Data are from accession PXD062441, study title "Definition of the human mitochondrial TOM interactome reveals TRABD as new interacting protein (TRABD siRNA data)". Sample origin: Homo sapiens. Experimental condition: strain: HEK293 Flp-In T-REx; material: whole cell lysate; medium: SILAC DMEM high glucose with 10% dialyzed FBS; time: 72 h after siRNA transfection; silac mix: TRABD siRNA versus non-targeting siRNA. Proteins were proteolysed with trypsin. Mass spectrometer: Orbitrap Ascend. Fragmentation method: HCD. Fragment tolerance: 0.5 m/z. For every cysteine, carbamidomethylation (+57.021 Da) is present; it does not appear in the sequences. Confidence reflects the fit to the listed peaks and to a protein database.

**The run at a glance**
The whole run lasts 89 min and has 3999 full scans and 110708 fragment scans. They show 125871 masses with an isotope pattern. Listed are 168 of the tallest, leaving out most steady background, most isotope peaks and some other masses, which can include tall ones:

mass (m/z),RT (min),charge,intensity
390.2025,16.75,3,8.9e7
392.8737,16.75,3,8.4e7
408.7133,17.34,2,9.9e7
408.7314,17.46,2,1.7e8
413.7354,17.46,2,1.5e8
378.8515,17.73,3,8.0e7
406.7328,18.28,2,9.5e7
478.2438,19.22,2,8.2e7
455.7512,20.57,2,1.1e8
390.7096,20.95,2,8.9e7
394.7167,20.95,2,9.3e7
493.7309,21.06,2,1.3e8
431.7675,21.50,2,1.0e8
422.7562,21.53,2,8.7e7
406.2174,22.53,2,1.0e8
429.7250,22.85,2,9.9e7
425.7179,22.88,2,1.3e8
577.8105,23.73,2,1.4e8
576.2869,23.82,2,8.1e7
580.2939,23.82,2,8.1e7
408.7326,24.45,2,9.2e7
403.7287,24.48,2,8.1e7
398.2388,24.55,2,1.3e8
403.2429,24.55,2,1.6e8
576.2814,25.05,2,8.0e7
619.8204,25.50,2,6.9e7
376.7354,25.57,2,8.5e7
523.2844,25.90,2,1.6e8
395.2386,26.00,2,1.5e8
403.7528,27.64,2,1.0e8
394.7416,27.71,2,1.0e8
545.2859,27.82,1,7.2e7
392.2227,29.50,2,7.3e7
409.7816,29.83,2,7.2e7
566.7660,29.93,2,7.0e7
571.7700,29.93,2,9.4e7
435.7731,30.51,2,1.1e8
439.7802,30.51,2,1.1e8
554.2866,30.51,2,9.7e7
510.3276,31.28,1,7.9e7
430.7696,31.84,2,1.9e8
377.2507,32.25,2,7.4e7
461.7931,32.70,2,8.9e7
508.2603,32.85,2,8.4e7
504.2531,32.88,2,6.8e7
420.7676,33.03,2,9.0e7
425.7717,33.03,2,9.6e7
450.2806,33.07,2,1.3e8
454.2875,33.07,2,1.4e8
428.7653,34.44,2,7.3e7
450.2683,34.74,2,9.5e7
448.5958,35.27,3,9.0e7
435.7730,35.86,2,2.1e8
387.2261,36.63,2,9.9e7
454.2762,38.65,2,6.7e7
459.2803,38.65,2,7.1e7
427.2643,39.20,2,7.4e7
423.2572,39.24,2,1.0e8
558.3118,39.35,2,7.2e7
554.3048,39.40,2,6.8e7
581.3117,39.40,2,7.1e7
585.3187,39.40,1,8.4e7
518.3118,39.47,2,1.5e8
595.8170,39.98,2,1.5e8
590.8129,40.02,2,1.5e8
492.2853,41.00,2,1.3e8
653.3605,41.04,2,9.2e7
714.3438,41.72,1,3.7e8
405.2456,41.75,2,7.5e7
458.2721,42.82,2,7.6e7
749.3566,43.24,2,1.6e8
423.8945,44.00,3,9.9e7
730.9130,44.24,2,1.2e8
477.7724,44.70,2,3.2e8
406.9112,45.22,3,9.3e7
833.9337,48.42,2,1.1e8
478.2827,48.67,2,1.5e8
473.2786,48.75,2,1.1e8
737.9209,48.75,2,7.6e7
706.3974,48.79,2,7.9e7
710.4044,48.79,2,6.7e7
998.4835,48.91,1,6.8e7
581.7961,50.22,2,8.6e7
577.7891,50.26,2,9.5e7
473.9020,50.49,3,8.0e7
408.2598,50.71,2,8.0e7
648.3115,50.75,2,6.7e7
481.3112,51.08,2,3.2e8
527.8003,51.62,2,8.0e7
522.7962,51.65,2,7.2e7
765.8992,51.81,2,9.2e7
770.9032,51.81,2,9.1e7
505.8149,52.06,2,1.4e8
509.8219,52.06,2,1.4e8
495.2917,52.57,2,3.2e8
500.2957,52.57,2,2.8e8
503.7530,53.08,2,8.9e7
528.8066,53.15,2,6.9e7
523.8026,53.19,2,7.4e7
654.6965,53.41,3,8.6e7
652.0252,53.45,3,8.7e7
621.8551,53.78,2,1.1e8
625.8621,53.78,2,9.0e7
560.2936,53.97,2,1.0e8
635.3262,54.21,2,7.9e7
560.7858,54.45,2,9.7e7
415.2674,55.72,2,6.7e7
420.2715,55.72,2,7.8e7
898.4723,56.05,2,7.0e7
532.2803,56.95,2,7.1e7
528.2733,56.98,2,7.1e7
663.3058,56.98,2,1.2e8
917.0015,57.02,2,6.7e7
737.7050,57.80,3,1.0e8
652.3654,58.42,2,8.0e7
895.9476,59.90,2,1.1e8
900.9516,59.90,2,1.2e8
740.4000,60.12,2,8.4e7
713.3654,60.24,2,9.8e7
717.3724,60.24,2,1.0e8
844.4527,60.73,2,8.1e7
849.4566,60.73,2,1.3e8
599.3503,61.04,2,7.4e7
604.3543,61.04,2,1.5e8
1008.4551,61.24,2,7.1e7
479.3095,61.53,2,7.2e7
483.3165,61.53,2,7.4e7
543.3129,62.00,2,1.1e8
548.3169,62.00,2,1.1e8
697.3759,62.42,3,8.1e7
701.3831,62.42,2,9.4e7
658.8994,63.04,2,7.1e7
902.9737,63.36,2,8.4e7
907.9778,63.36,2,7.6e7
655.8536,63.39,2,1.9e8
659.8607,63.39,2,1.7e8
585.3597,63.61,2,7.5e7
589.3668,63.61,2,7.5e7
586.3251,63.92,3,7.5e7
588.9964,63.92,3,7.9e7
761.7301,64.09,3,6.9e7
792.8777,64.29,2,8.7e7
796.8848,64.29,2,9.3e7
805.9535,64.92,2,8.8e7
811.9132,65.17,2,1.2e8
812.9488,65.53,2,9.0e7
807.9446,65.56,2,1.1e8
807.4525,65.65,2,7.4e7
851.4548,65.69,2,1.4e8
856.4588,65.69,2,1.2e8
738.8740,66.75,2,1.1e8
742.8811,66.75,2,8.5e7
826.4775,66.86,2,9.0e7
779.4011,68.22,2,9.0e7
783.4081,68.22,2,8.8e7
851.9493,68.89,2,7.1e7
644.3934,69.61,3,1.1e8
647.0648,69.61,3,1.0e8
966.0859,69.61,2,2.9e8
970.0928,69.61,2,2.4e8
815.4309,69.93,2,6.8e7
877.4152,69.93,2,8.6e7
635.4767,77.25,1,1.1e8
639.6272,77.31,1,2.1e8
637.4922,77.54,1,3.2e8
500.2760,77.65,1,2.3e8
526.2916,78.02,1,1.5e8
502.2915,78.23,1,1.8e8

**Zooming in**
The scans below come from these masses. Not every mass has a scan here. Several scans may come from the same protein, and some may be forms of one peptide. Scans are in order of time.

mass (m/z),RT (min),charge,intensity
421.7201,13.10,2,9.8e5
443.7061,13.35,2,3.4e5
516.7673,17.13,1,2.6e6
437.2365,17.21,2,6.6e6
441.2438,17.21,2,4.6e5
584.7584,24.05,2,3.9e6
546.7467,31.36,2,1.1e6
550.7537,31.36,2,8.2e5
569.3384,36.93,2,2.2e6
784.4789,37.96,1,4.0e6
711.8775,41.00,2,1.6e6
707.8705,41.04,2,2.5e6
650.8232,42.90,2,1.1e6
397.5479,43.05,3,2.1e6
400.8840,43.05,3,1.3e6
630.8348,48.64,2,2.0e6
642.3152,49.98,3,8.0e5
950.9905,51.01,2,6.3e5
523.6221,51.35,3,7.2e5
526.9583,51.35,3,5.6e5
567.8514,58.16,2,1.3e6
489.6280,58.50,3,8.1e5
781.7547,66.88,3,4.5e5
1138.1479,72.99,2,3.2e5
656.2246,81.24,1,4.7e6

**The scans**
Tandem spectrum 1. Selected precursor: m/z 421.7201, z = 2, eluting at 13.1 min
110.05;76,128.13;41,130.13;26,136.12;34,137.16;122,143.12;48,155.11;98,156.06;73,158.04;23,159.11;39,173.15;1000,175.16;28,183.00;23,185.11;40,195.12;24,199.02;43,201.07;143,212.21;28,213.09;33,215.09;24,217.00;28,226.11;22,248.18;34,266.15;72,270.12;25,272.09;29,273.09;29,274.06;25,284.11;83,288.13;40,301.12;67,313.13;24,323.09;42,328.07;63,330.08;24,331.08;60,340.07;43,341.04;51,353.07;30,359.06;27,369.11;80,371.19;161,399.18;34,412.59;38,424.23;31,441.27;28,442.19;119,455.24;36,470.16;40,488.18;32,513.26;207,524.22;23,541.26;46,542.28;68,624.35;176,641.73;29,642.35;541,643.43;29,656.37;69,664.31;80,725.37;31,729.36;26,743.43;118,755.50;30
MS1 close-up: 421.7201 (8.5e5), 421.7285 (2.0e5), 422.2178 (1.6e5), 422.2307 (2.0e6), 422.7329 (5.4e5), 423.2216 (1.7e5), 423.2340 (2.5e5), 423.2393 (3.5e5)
Assigned peaks: 155.11 y1 +K[Label:13C(6)15N(2)]; 284.11 y2 +E; 371.19 y3 +S; 442.19 y4 +A; 513.26 y5 +A; 642.35 y6 +E; 201.07 b2 +SL; 330.08 b3 +E; 137.16 y1-H2O; 266.15 y2-H2O; 424.23 y4-H2O; 624.35 y6-H2O; 369.11 y7-H2O++; 183.00 b2-H2O; 541.26 b6-H2O; 173.15 a2; 643.43 y6 iso1
Rank 1: SLEAASEK[Label:13C(6)15N(2)]
Match probability: 0.99

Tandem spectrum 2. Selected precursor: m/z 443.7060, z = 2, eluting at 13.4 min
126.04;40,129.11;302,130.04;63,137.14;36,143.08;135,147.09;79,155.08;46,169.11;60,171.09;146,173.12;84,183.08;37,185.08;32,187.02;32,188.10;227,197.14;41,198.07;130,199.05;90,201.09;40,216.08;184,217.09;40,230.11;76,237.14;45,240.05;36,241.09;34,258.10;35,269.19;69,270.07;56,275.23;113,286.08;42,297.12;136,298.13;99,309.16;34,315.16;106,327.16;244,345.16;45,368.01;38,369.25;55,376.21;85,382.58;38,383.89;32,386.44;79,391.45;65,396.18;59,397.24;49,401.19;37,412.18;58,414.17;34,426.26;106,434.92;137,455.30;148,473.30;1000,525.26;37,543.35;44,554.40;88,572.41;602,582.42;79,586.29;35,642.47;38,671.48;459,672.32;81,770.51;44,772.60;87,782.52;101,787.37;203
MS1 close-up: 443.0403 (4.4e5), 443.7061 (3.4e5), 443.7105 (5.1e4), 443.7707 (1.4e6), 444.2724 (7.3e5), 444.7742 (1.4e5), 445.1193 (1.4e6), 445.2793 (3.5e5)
Assigned peaks: 155.08 y1 +K[Label:13C(6)15N(2)]; 286.08 y2 +M; 414.17 y3 +Q; 543.35 y4 +E; 787.37 y6 +DE; 473.30 b4; 137.14 y1-H2O; 269.19 y2-NH3; 396.18 y3-H2O; 525.26 y4-H2O; 197.14 b2-H2O; 455.30 b4-H2O; 434.92 parent-H2O++
Rank 1: VDEEQMK[Label:13C(6)15N(2)]
Match probability: 0.99

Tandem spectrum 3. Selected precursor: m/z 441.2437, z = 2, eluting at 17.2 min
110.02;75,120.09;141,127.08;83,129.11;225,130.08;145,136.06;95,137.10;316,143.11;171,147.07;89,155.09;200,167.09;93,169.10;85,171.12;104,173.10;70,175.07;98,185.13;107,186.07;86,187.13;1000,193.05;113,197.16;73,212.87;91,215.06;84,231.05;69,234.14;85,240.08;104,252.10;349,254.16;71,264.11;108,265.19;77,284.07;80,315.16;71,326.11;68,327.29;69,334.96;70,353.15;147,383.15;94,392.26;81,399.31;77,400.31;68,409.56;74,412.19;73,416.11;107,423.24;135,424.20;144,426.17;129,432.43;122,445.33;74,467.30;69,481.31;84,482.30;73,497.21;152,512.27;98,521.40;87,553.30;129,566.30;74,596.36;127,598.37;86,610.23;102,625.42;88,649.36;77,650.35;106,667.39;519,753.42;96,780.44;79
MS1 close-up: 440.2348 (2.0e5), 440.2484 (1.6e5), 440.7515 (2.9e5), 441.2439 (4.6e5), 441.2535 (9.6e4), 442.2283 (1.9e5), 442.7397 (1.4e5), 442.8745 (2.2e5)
Assigned peaks: 155.09 y1 +K[Label:13C(6)15N(2)]; 284.07 y2 +E; 426.17 y4 +AA; 497.21 y5 +A; 596.36 y6 +V; 187.13 b2 +EG; 598.37 b7; 137.10 y1-H2O; 169.10 b2-H2O; 432.43 parent-H2O++
Rank 1: EGVVAAAEK[Label:13C(6)15N(2)]
Match probability: 0.99

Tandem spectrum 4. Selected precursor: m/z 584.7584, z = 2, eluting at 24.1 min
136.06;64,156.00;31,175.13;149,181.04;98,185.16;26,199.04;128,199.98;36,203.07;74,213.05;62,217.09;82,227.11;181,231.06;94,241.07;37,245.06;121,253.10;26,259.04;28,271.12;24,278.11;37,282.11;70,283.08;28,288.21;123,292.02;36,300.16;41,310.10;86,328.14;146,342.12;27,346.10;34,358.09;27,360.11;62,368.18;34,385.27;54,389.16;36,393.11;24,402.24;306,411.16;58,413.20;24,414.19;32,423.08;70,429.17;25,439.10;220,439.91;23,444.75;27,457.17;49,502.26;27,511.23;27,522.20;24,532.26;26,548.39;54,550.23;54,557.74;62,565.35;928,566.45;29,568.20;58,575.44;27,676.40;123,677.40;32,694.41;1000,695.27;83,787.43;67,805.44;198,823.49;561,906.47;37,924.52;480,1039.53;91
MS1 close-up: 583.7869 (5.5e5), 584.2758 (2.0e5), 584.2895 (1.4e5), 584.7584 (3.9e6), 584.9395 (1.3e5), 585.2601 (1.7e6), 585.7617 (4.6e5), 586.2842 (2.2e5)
Assigned peaks: 175.13 y1 +R; 288.21 y2 +L; 402.24 y3 +N; 565.35 y4 +Y; 694.41 y5 +E; 823.49 y6 +E; 924.52 y7 +T; 1039.53 y8 +D; 245.06 b2 +ED; 346.10 b3 +T; 271.12 y2-NH3; 385.27 y3-NH3; 548.39 y4-NH3; 676.40 y5-H2O; 805.44 y6-H2O; 906.47 y7-H2O; 227.11 b2-H2O; 328.14 b3-H2O; 457.17 b4-H2O; 217.09 a2; 136.06 immonium Y; 566.45 y4 iso1; 695.27 y5 iso1
Rank 1: EDTEEYNLR
Match probability: 0.99

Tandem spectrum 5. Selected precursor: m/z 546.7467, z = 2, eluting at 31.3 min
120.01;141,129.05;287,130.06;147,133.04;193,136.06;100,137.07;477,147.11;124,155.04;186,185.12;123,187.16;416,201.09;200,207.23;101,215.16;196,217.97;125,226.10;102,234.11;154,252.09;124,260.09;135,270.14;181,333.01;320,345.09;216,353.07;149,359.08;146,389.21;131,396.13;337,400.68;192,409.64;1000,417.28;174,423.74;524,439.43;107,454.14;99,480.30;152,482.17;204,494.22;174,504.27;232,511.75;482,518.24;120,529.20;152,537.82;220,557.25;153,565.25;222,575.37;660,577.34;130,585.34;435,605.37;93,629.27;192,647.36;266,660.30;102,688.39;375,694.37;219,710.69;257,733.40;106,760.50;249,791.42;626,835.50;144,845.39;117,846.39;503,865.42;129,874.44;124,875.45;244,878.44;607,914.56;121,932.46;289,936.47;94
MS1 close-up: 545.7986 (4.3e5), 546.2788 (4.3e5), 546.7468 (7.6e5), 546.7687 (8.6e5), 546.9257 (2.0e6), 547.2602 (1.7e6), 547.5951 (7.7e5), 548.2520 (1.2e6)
Assigned peaks: 147.11 y1 +K; 389.21 y3 +EL; 518.24 y4 +E; 647.36 y5 +E; 760.50 y6 +L; 875.45 y7 +D; 932.46 y8 +G; 217.97 b2 +CG; 333.01 b3 +D; 575.37 b5 +LE; 557.25 b5-H2O; 133.04 a1; 260.09 y2 or y4++; 537.82 parent-H2O++
Rank 1: CGDLEEELK
Match probability: 0.99

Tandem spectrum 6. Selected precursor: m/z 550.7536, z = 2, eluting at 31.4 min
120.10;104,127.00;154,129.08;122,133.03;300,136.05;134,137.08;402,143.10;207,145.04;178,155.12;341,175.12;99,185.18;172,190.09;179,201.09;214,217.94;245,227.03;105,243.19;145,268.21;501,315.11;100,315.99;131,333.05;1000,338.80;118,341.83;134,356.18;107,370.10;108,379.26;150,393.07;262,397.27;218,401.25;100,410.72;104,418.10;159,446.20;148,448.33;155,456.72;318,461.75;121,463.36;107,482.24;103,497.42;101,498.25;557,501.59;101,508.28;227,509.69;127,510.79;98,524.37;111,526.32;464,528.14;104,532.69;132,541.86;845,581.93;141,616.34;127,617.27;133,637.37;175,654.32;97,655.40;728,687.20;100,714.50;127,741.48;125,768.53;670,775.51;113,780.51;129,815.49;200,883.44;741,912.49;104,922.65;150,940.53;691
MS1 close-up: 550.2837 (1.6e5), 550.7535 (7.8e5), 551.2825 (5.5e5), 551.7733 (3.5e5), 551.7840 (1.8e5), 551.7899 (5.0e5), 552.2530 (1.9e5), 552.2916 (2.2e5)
Against scan 5, this peptide measures about 8.01 Da heavier. Shared peaks include that scan's b2 and b3. Shifted by that mass: that scan's y1 to 155.12, y3 to 397.27, y4 to 526.32, y5 to 655.40, y6 to 768.53.
Assigned peaks: 155.12 y1 +K[Label:13C(6)15N(2)]; 268.21 y2 +L; 397.27 y3 +E; 526.32 y4 +E; 655.40 y5 +E; 768.53 y6 +L; 883.44 y7 +D; 940.53 y8 +G; 217.94 b2 +CG; 333.05 b3 +D; 446.20 b4 +L; 137.08 y1-H2O; 379.26 y3-H2O; 508.28 y4-H2O; 637.37 y5-H2O; 315.11 b3-H2O; 133.03 a1; 190.09 a2; 541.86 parent-H2O++
Rank 1: CGDLEEELK[Label:13C(6)15N(2)]
Match probability: 0.99

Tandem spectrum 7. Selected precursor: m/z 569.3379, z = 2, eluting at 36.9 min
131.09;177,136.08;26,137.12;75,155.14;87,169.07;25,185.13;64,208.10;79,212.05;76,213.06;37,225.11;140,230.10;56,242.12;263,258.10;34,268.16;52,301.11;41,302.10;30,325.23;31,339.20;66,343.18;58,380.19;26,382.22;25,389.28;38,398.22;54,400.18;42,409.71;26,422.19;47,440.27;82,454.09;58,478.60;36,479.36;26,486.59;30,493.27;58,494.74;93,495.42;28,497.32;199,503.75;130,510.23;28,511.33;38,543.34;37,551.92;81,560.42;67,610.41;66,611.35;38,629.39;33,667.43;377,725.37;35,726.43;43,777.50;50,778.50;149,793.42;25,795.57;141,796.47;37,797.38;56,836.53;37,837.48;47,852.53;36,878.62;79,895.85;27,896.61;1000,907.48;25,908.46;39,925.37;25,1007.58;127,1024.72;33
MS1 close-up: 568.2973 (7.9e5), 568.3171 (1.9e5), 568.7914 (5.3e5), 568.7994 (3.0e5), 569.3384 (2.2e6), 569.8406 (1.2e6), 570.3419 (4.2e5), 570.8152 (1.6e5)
Assigned peaks: 155.14 y1 +K[Label:13C(6)15N(2)]; 268.16 y2 +L; 339.20 y3 +A; 440.27 y4 +T; 497.32 y5 +G; 610.41 y6 +L; 667.43 y7 +G; 795.57 y8 +Q; 398.22 y8++; 896.61 y9 +T; 1024.72 y10 +Q; 242.12 b2 +LQ; 343.18 b3 +T; 137.12 y1-H2O; 777.50 y8-H2O; 778.50 y8-NH3; 878.62 y9-H2O; 1007.58 y10-NH3; 503.75 y10-H2O++; 225.11 b2-NH3; 325.23 b3-H2O; 510.23 b5-H2O; 511.33 b5-NH3; 852.53 b9-H2O; 796.47 y8 iso1
Rank 1: LQTQGLGTALK[Label:13C(6)15N(2)]
Match probability: 0.99

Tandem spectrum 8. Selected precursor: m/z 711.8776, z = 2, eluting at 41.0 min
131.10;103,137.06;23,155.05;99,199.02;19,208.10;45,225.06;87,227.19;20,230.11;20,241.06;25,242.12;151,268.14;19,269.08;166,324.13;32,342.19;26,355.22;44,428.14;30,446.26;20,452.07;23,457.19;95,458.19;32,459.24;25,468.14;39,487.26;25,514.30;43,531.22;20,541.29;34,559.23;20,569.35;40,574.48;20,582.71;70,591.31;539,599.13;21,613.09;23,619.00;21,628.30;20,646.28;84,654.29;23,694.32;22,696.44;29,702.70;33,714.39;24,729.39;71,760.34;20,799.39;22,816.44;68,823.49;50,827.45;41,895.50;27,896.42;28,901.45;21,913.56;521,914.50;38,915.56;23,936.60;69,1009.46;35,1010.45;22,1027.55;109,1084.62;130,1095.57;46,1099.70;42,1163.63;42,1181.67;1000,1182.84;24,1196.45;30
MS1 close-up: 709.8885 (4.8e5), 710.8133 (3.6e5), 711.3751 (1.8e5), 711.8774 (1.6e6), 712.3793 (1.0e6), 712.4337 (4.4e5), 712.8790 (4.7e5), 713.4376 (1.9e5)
Assigned peaks: 155.05 y1 +K[Label:13C(6)15N(2)]; 268.14 y2 +L; 355.22 y3 +S; 569.35 y5 +TL; 729.39 y6 +C; 816.44 y7 +S; 913.56 y8 +P; 457.19 y8++; 1027.55 y9 +N; 514.30 y9++; 1084.62 y10 +G; 1181.67 y11 +P; 591.31 y11++; 242.12 b2 +IQ; 694.32 b7; 137.06 y1-H2O; 799.39 y7-NH3; 895.50 y8-H2O; 896.42 y8-NH3; 1009.46 y9-H2O; 1163.63 y11-H2O; 646.28 y12-H2O++; 225.06 b2-NH3; 914.50 y8 iso1; 1182.84 y11 iso1
Rank 1: IQPGNPSCTLSLK[Label:13C(6)15N(2)]
Match probability: 0.99

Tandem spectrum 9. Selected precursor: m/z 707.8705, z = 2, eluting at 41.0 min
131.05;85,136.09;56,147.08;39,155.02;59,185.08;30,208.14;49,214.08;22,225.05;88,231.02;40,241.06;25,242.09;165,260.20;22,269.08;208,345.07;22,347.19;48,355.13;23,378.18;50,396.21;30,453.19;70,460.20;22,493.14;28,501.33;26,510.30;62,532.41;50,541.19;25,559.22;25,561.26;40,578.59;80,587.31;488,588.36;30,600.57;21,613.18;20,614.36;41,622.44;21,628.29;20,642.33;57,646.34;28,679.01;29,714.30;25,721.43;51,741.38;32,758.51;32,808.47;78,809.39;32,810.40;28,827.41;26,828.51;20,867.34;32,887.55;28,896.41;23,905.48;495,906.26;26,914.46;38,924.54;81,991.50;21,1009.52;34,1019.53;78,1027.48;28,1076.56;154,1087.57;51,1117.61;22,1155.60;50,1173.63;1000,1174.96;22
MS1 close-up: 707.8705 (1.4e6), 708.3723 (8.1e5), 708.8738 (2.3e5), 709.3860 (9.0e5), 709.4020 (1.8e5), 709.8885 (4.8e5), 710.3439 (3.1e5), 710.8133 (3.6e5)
Relative to scan 8, this peptide measures about 8.01 Da lighter. Recurring here: that scan's b2. Shifted by that mass: that scan's y1 to 147.08, y2 to 260.20, y3 to 347.19, y5 to 561.26, y6 to 721.43.
Assigned peaks: 147.08 y1 +K; 260.20 y2 +L; 347.19 y3 +S; 460.20 y4 +L; 561.26 y5 +T; 721.43 y6 +C; 808.47 y7 +S; 905.48 y8 +P; 1019.53 y9 +N; 1076.56 y10 +G; 1173.63 y11 +P; 587.31 y11++; 242.09 b2 +IQ; 396.21 b4 +PG; 510.30 b5 +N; 887.55 y8-H2O; 578.59 y11-H2O++; 225.05 b2-NH3; 378.18 b4-H2O; 214.08 a2; 809.39 y7 iso1
Rank 1: IQPGNPSCTLSLK
Match probability: 0.99

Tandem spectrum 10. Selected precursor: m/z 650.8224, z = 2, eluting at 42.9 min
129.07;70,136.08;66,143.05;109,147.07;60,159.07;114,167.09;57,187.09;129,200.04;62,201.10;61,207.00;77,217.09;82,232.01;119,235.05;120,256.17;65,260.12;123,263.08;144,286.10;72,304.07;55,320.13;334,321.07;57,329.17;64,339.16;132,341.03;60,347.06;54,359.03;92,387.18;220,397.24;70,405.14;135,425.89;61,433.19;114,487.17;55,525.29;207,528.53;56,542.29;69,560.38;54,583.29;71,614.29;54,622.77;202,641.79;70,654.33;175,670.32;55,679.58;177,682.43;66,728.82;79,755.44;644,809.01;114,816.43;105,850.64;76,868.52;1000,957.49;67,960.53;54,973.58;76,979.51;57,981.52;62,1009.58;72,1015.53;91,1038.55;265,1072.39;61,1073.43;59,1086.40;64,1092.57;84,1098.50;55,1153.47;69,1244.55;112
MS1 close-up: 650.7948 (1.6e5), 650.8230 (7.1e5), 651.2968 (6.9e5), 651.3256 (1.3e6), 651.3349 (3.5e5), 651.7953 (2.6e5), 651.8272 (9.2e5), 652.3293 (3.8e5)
Assigned peaks: 339.16 y3 +GPR[Label:13C(6)15N(4)]; 525.29 y5 +GE; 654.33 y6 +E; 755.44 y7 +T; 868.52 y8 +L; 981.52 y9 +I; 1038.55 y10 +G; 263.08 b2 +FD; 320.13 b3 +G; 433.19 b4 +I; 167.09 y1-H2O; 1098.50 b11-H2O; 235.05 a2; 405.14 a4; 641.79 parent-H2O++
Rank 1: FDGILTEGEGPR[Label:13C(6)15N(4)]
Match probability: 0.99

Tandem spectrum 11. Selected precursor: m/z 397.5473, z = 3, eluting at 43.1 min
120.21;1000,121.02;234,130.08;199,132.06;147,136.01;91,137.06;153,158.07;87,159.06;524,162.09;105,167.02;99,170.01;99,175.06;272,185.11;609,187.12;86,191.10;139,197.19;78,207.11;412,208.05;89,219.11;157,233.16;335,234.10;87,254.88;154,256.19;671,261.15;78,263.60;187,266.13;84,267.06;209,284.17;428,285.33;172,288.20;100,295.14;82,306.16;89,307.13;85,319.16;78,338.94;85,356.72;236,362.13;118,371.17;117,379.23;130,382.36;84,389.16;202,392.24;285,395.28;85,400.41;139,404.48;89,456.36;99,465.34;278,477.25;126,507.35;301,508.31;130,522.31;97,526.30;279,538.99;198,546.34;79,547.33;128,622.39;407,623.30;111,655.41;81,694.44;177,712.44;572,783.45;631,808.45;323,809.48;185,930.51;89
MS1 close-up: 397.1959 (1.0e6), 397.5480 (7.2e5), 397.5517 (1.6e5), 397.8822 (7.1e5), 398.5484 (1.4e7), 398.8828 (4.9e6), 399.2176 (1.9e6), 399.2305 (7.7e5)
Assigned peaks: 175.06 y1 +R; 288.20 y2 +I; 389.16 y3 +T; 526.30 y4 +H; 655.41 y5 +E; 712.44 y6 +G; 356.72 y6++; 783.45 y7 +A; 392.24 y7++; 930.51 y8 +F; 261.15 b2 +LF; 158.07 y1-NH3; 319.16 y5-H2O++; 233.16 a2; 120.21 immonium F
Rank 1: LFFAGEHTIR
Match probability: 0.99

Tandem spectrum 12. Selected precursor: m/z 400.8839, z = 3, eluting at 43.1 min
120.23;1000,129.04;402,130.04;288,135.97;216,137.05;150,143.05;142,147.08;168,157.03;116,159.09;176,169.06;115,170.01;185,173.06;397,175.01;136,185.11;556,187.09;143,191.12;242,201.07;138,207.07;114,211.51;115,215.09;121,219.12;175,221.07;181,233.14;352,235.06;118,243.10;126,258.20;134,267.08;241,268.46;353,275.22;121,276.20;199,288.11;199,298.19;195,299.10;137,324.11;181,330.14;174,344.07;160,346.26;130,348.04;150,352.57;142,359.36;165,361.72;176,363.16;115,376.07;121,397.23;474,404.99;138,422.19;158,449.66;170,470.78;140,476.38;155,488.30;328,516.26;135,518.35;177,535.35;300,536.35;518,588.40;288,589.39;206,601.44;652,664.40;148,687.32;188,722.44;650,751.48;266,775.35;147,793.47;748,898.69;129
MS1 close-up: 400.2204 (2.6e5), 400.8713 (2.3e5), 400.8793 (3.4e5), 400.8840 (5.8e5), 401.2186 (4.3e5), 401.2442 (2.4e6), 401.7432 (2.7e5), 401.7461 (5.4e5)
Compared with scan 11, the neutral mass is about 10.01 Da heavier. Moved by the same mass, divided by the ion's charge: that scan's y1 to 185.11, y2 to 298.19, y6 to 722.44, y6++ to 361.72, y7 to 793.47.
Assigned peaks: 185.11 y1 +R[Label:13C(6)15N(4)]; 298.19 y2 +I; 722.44 y6; 361.72 y6++; 793.47 y7 +A; 397.23 y7++; 470.78 y8++ +F; 233.14 a2; 518.35 y4-H2O or b5-H2O; 536.35 y4 or b5; 120.23 immonium F
Rank 1: LFFAGEHTIR[Label:13C(6)15N(4)]
Match probability: 0.99

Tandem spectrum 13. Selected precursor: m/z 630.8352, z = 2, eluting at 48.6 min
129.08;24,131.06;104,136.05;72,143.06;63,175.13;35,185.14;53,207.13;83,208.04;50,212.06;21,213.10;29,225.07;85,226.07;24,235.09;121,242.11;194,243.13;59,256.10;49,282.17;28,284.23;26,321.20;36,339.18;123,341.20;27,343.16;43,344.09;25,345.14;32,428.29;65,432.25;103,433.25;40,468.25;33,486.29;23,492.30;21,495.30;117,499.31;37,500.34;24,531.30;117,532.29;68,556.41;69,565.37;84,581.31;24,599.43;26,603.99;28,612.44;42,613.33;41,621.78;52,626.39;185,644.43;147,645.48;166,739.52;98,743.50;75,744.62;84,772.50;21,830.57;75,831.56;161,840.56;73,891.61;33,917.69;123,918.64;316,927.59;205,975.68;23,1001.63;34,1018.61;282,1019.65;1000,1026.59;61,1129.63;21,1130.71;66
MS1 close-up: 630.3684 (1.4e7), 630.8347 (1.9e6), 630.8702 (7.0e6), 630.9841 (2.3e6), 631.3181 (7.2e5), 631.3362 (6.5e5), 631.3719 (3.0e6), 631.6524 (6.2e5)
Assigned peaks: 185.14 y1 +R[Label:13C(6)15N(4)]; 242.11 y2 +G; 339.18 y3 +P; 495.30 y5 +GV; 626.39 y6 +M; 739.52 y7 +L; 840.56 y8 +T; 927.59 y9 +S; 1026.59 y10 +V; 235.09 b2 +AY; 1019.65 b10; 225.07 y2-NH3; 321.20 y3-H2O; 1001.63 b10-H2O; 207.13 a2; 136.05 immonium Y
Rank 1: AYVSTLMGVPGR[Label:13C(6)15N(4)]
Match probability: 0.99

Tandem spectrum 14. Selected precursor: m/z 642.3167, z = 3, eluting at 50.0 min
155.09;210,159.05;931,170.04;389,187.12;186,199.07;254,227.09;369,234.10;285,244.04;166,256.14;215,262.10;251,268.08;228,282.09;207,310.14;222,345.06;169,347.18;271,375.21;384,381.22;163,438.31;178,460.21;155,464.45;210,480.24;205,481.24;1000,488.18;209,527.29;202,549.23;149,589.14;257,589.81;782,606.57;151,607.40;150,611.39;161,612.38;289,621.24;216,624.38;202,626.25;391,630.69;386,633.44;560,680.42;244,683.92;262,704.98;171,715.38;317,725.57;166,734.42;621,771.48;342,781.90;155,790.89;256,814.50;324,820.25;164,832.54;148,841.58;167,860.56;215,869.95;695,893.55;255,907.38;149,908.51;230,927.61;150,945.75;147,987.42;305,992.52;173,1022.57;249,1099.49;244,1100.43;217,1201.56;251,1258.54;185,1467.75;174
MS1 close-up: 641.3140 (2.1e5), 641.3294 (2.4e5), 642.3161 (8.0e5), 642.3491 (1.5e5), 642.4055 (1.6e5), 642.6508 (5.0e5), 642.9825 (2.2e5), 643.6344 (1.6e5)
Assigned peaks: 155.09 y1 +K[Label:13C(6)15N(2)]; 256.14 y2 +T; 481.24 y4 +PQ; 893.55 y7 +MR[Label:13C(6)15N(4)]D; 992.52 y8 +V; 626.25 y10++ +CV; 683.92 y11++ +D; 1467.75 y12 +T; 734.42 y12++; 790.89 y13++ +L; 841.58 y14++ +T; 869.95 y15++ +G; 244.04 b2 +WG; 345.06 b3 +T; 771.48 b13++; 725.57 y12-H2O++; 781.90 y13-H2O++; 832.54 y14-H2O++; 159.05 immonium W
Rank 1: WGTLTDCVVMR[Label:13C(6)15N(4)]DPQTK[Label:13C(6)15N(2)]
Match probability: 0.99

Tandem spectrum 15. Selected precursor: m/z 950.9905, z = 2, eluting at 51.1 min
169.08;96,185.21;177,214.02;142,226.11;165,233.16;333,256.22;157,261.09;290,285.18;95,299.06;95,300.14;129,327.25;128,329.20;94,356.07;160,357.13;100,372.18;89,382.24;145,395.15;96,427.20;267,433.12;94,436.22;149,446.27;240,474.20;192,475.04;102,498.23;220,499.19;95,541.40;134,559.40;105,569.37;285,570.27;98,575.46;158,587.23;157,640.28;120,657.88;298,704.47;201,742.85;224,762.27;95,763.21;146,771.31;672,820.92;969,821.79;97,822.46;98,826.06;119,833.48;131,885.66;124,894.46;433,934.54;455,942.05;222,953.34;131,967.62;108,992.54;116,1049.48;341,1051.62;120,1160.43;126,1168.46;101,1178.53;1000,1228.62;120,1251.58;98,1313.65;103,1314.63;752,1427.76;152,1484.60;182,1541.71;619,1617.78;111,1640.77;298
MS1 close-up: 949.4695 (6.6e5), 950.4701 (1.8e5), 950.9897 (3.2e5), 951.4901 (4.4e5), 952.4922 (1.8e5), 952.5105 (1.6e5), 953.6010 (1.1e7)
Assigned peaks: 185.21 y1 +R[Label:13C(6)15N(4)]; 575.46 y4 +YNL; 704.47 y5 +E; 833.48 y6 +E; 934.54 y7 +T; 1049.48 y8 +D; 1178.53 y9 +E; 1314.63 y10 +K[Label:13C(6)15N(2)]; 657.88 y10++; 1427.76 y11 +I; 1484.60 y12 +G; 742.85 y12++; 1541.71 y13 +G; 771.31 y13++; 1640.77 y14 +V; 820.92 y14++; 894.46 y15++ +F; 261.09 b2 +IF; 474.20 b5 +VGG; 587.23 b6 +I; 967.62 b9 +K[Label:13C(6)15N(2)]ED; 395.15 y3-NH3; 1160.43 y9-H2O; 569.37 b6-H2O; 1051.62 b10-NH3; 233.16 a2; 446.27 a5; 559.40 a6; 942.05 parent-H2O++; 570.27 b6-H2O iso1
Rank 1: IFVGGIK[Label:13C(6)15N(2)]EDTEEYNLR[Label:13C(6)15N(4)]
Match probability: 0.99

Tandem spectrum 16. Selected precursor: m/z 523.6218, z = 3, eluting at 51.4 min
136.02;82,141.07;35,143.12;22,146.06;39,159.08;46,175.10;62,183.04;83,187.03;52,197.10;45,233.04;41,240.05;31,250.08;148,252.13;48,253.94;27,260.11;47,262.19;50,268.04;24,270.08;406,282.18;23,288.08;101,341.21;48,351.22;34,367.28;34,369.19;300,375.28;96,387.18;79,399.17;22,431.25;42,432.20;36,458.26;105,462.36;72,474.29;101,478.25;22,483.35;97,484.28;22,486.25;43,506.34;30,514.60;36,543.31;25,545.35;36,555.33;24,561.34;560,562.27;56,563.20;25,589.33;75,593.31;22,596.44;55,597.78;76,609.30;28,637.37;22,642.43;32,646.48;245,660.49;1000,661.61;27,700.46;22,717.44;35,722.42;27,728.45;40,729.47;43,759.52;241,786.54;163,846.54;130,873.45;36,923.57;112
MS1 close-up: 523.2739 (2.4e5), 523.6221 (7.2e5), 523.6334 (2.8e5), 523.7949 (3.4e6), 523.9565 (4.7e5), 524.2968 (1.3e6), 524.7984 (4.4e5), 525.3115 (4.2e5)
Assigned peaks: 175.10 y1 +R; 288.08 y2 +L; 545.35 y5 +LSG; 729.47 y7 +AL; 786.54 y8 +G; 923.57 y9 +H; 462.36 y9++; 375.28 b3 +NYP; 270.08 y2-H2O; 260.11 b2-H2O; 250.08 a2; 646.48 y13++ or b6; 136.02 immonium Y
Rank 1: NYPATVHGALLSGLR
Match probability: 0.99

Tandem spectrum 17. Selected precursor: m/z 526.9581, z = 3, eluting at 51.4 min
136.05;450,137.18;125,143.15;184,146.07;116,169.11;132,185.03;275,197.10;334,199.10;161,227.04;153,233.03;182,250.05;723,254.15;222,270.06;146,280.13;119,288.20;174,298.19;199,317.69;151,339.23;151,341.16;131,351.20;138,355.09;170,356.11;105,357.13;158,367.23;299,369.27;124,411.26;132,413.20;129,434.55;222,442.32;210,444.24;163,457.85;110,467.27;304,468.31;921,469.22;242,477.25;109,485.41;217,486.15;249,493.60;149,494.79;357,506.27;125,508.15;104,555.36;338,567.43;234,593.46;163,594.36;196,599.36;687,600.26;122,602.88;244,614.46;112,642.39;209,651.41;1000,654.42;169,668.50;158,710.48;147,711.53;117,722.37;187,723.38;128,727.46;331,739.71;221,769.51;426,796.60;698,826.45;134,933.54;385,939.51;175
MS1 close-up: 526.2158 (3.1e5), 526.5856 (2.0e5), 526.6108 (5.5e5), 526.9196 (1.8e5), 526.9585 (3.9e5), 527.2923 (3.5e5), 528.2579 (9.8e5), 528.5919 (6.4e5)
Compared with scan 16, this peptide measures about 10.01 Da heavier. Moved by the same mass: that scan's y1 to 185.03, y2 to 298.19, y5 to 555.36, y8 to 796.60, y9 to 933.54.
Assigned peaks: 185.03 y1 +R[Label:13C(6)15N(4)]; 298.19 y2 +L; 355.09 y3 +G; 442.32 y4 +S; 555.36 y5 +L; 668.50 y6 +L; 796.60 y8 +GA; 933.54 y9 +H; 467.27 y9++; 567.43 y11++ +TV; 602.88 y12++ +A; 651.41 y13++ +P; 357.13 b3-H2O; 250.05 a2; 136.05 immonium Y
Rank 1: NYPATVHGALLSGLR[Label:13C(6)15N(4)]
Match probability: 0.99

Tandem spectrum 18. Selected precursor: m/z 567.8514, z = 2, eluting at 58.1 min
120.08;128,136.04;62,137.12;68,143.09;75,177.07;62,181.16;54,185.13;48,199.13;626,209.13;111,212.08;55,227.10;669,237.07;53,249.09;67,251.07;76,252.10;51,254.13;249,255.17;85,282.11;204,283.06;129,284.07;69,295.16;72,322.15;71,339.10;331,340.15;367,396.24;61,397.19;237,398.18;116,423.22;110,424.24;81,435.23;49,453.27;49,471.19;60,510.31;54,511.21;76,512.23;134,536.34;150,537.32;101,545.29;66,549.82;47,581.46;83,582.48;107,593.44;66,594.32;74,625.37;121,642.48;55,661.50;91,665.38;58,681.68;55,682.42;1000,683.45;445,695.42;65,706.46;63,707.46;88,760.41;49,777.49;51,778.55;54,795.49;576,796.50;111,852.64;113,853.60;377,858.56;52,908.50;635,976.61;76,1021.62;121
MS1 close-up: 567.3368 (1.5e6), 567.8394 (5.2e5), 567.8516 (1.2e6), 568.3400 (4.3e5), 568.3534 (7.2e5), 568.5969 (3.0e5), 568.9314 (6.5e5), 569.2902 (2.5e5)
Assigned peaks: 212.08 y2 +GK[Label:13C(6)15N(2)]; 397.19 y4 +NA; 512.23 y5 +D; 625.37 y6 +L; 682.42 y7 +G; 795.49 y8 +L; 908.50 y9 +L; 1021.62 y10 +L; 227.10 b2 +IL; 340.15 b3 +L; 453.27 b4 +L; 510.31 b5 +G; 852.64 b8 +LDN; 137.12 y1-H2O; 665.38 y7-NH3; 777.49 y8-H2O; 209.13 b2-H2O; 322.15 b3-H2O; 435.23 b4-H2O; 199.13 a2; 683.45 y7 iso1; 796.50 y8 iso1
Rank 1: ILLLGLDNAGK[Label:13C(6)15N(2)]
Match probability: 0.98

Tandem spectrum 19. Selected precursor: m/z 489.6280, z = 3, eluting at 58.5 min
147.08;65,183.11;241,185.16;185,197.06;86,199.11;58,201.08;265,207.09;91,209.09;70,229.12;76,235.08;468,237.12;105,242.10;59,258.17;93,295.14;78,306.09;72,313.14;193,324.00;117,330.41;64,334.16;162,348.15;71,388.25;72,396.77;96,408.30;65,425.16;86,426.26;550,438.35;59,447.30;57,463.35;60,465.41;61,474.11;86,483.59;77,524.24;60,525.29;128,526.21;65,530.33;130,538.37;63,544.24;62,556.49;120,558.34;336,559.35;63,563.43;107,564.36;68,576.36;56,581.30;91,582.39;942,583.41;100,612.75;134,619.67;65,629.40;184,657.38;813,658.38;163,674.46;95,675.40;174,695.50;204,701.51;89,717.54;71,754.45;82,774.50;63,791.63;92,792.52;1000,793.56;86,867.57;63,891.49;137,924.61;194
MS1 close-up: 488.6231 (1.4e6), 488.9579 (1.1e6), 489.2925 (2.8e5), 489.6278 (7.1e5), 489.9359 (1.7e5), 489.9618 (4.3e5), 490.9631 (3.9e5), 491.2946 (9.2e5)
Assigned peaks: 185.16 y1 +R[Label:13C(6)15N(4)]; 313.14 y2 +Q; 426.26 y3 +I; 525.29 y4 +V; 582.39 y5 +G; 695.50 y6 +L; 348.15 y6++; 792.52 y7 +P; 396.77 y7++; 891.49 y8 +V; 563.43 y10++ +PH; 229.12 b2 +EV; 576.36 b5 +LPH; 675.40 b6 +V; 295.14 y2-H2O; 408.30 y3-H2O; 558.34 b5-H2O; 657.38 b6-H2O; 754.45 b7-H2O; 867.57 b8-H2O; 201.08 a2; 559.35 b5-H2O iso1; 583.41 y5 iso1; 658.38 b6-H2O iso1; 793.56 y7 iso1
Rank 1: EVLPHVPLGVIQR[Label:13C(6)15N(4)]
Match probability: 0.99

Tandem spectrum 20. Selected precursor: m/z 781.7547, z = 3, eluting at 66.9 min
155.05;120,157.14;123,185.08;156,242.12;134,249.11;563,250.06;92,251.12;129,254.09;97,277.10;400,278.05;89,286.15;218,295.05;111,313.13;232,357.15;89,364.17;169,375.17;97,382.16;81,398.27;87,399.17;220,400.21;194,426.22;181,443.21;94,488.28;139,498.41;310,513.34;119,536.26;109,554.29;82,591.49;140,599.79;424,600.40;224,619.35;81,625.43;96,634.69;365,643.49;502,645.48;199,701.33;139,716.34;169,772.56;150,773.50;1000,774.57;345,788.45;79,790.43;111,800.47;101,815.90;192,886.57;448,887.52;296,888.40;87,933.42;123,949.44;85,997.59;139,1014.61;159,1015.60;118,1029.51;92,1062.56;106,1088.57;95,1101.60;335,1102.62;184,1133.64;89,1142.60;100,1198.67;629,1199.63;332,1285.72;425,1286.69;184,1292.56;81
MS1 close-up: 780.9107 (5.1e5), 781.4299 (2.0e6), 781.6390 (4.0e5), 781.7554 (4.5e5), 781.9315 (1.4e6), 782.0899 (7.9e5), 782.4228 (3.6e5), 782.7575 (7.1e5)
Assigned peaks: 185.08 y1 +R[Label:13C(6)15N(4)]; 399.17 y3 +TI; 536.26 y4 +H; 933.42 y8; 1062.56 y9 +E; 1133.64 y10 +A; 815.90 y15++; 357.15 b3 +QDL; 554.29 b5-NH3; 1014.61 b20-H2O++; 382.16 y3-NH3 or y6++; 625.43 y18+++ or b6-NH3
Rank 1: QDLLTAAPASEIAEGLNLHTIR[Label:13C(6)15N(4)]
Match probability: 0.90

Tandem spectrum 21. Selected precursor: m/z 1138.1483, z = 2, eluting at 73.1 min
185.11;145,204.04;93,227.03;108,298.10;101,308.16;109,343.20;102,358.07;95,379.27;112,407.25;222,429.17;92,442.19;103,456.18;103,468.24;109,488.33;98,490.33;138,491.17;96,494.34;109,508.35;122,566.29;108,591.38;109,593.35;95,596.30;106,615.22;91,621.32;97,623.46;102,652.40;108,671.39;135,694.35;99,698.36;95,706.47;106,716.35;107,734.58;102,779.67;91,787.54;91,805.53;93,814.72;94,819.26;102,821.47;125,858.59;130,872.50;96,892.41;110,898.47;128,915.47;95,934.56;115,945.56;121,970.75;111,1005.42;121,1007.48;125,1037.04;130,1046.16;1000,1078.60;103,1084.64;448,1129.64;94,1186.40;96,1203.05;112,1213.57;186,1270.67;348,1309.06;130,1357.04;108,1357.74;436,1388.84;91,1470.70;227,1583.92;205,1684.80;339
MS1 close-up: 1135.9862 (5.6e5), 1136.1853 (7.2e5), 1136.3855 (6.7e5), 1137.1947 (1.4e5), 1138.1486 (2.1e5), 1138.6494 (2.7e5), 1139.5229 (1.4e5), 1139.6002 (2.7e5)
Assigned peaks: 298.10 y2 +LR[Label:13C(6)15N(4)]; 468.24 y4 +VA; 858.59 y7 +VQY; 1084.64 y9 +PE; 1213.57 y10 +E; 1270.67 y11 +G; 1357.74 y12 +S; 1470.70 y13 +L; 1583.92 y14 +L; 1684.80 y15 +T; 892.41 y16++ +V; 1046.16 y19++ +PPL; 379.27 b4; 591.38 b6 +LV; 805.53 b8 +TL; 787.54 b8-H2O; 185.11 y1 or b2
Rank 1: LAPPLVTLLSGEPEVQYVALR[Label:13C(6)15N(4)]
Match probability: 0.99

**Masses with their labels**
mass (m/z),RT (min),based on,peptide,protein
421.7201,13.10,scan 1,SLEAASEK[Label:13C(6)15N(2)],TPM4
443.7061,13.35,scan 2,VDEEQMK[Label:13C(6)15N(2)],XRCC5
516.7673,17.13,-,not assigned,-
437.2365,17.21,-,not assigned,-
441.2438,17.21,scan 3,EGVVAAAEK[Label:13C(6)15N(2)],SNCA (or a close relative)
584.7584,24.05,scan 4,EDTEEYNLR,HNRNPA3
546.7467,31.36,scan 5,CGDLEEELK,TPM4 (or a close relative)
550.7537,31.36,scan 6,CGDLEEELK[Label:13C(6)15N(2)],TPM4 (or a close relative)
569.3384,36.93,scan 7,LQTQGLGTALK[Label:13C(6)15N(2)],ERO1A (or a close relative)
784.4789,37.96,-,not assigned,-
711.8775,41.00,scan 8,IQPGNPSCTLSLK[Label:13C(6)15N(2)],a variant or close relative of AP2B1
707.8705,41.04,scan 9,IQPGNPSCTLSLK,a variant or close relative of AP2B1
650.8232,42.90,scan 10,FDGILTEGEGPR[Label:13C(6)15N(4)],ERO1A
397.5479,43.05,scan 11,LFFAGEHTIR,KDM1A
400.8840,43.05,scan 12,LFFAGEHTIR[Label:13C(6)15N(4)],KDM1A
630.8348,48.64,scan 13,AYVSTLMGVPGR[Label:13C(6)15N(4)],EIF3F
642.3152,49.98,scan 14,WGTLTDCVVMR[Label:13C(6)15N(4)]DPQTK[Label:13C(6)15N(2)],HNRNPA3
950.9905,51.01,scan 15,IFVGGIK[Label:13C(6)15N(2)]EDTEEYNLR[Label:13C(6)15N(4)],HNRNPA3
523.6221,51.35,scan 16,NYPATVHGALLSGLR,KDM1A
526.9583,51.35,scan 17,NYPATVHGALLSGLR[Label:13C(6)15N(4)],KDM1A
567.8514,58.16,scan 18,ILLLGLDNAGK[Label:13C(6)15N(2)],ARL3 (or a close relative)
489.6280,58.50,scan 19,EVLPHVPLGVIQR[Label:13C(6)15N(4)],AUP1
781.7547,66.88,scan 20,QDLLTAAPASEIAEGLNLHTIR[Label:13C(6)15N(4)],ARL3
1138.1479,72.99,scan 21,LAPPLVTLLSGEPEVQYVALR[Label:13C(6)15N(4)],AP2B1
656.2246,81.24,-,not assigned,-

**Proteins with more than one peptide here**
- Scans 1, 5 and 6: 2 peptides of Tropomyosin alpha-4 chain (TPM4, P67936). These scans cover residues 154-162 and 170-177 of its 248 residues. 1 of the peptides could also come from a close relative.
- Scans 4, 14 and 15: 3 peptides of Heterogeneous nuclear ribonucleoprotein A3 (HNRNPA3, P51991). These scans cover residues 58-73 and 128-143 of its 378 residues.
- Scans 7 and 10: 2 peptides of ERO1-like protein alpha (ERO1A, Q96HE7). These scans cover residues 288-299 and 403-413 of its 468 residues. 1 of the peptides could also come from a close relative.
- Scans 8, 9 and 21: 2 peptides of AP-2 complex subunit beta (AP2B1, P63010) or of its close relatives.
- Scans 11, 12, 16 and 17: 2 peptides of Lysine-specific histone demethylase 1A (KDM1A, O60341). These scans cover residues 796-820 of its 852 residues.
- Scans 18 and 20: 2 peptides of ADP-ribosylation factor-like protein 3 (ARL3, P36405). These scans cover residues 20-30 and 128-149 of its 182 residues. 1 of the peptides could also come from a close relative.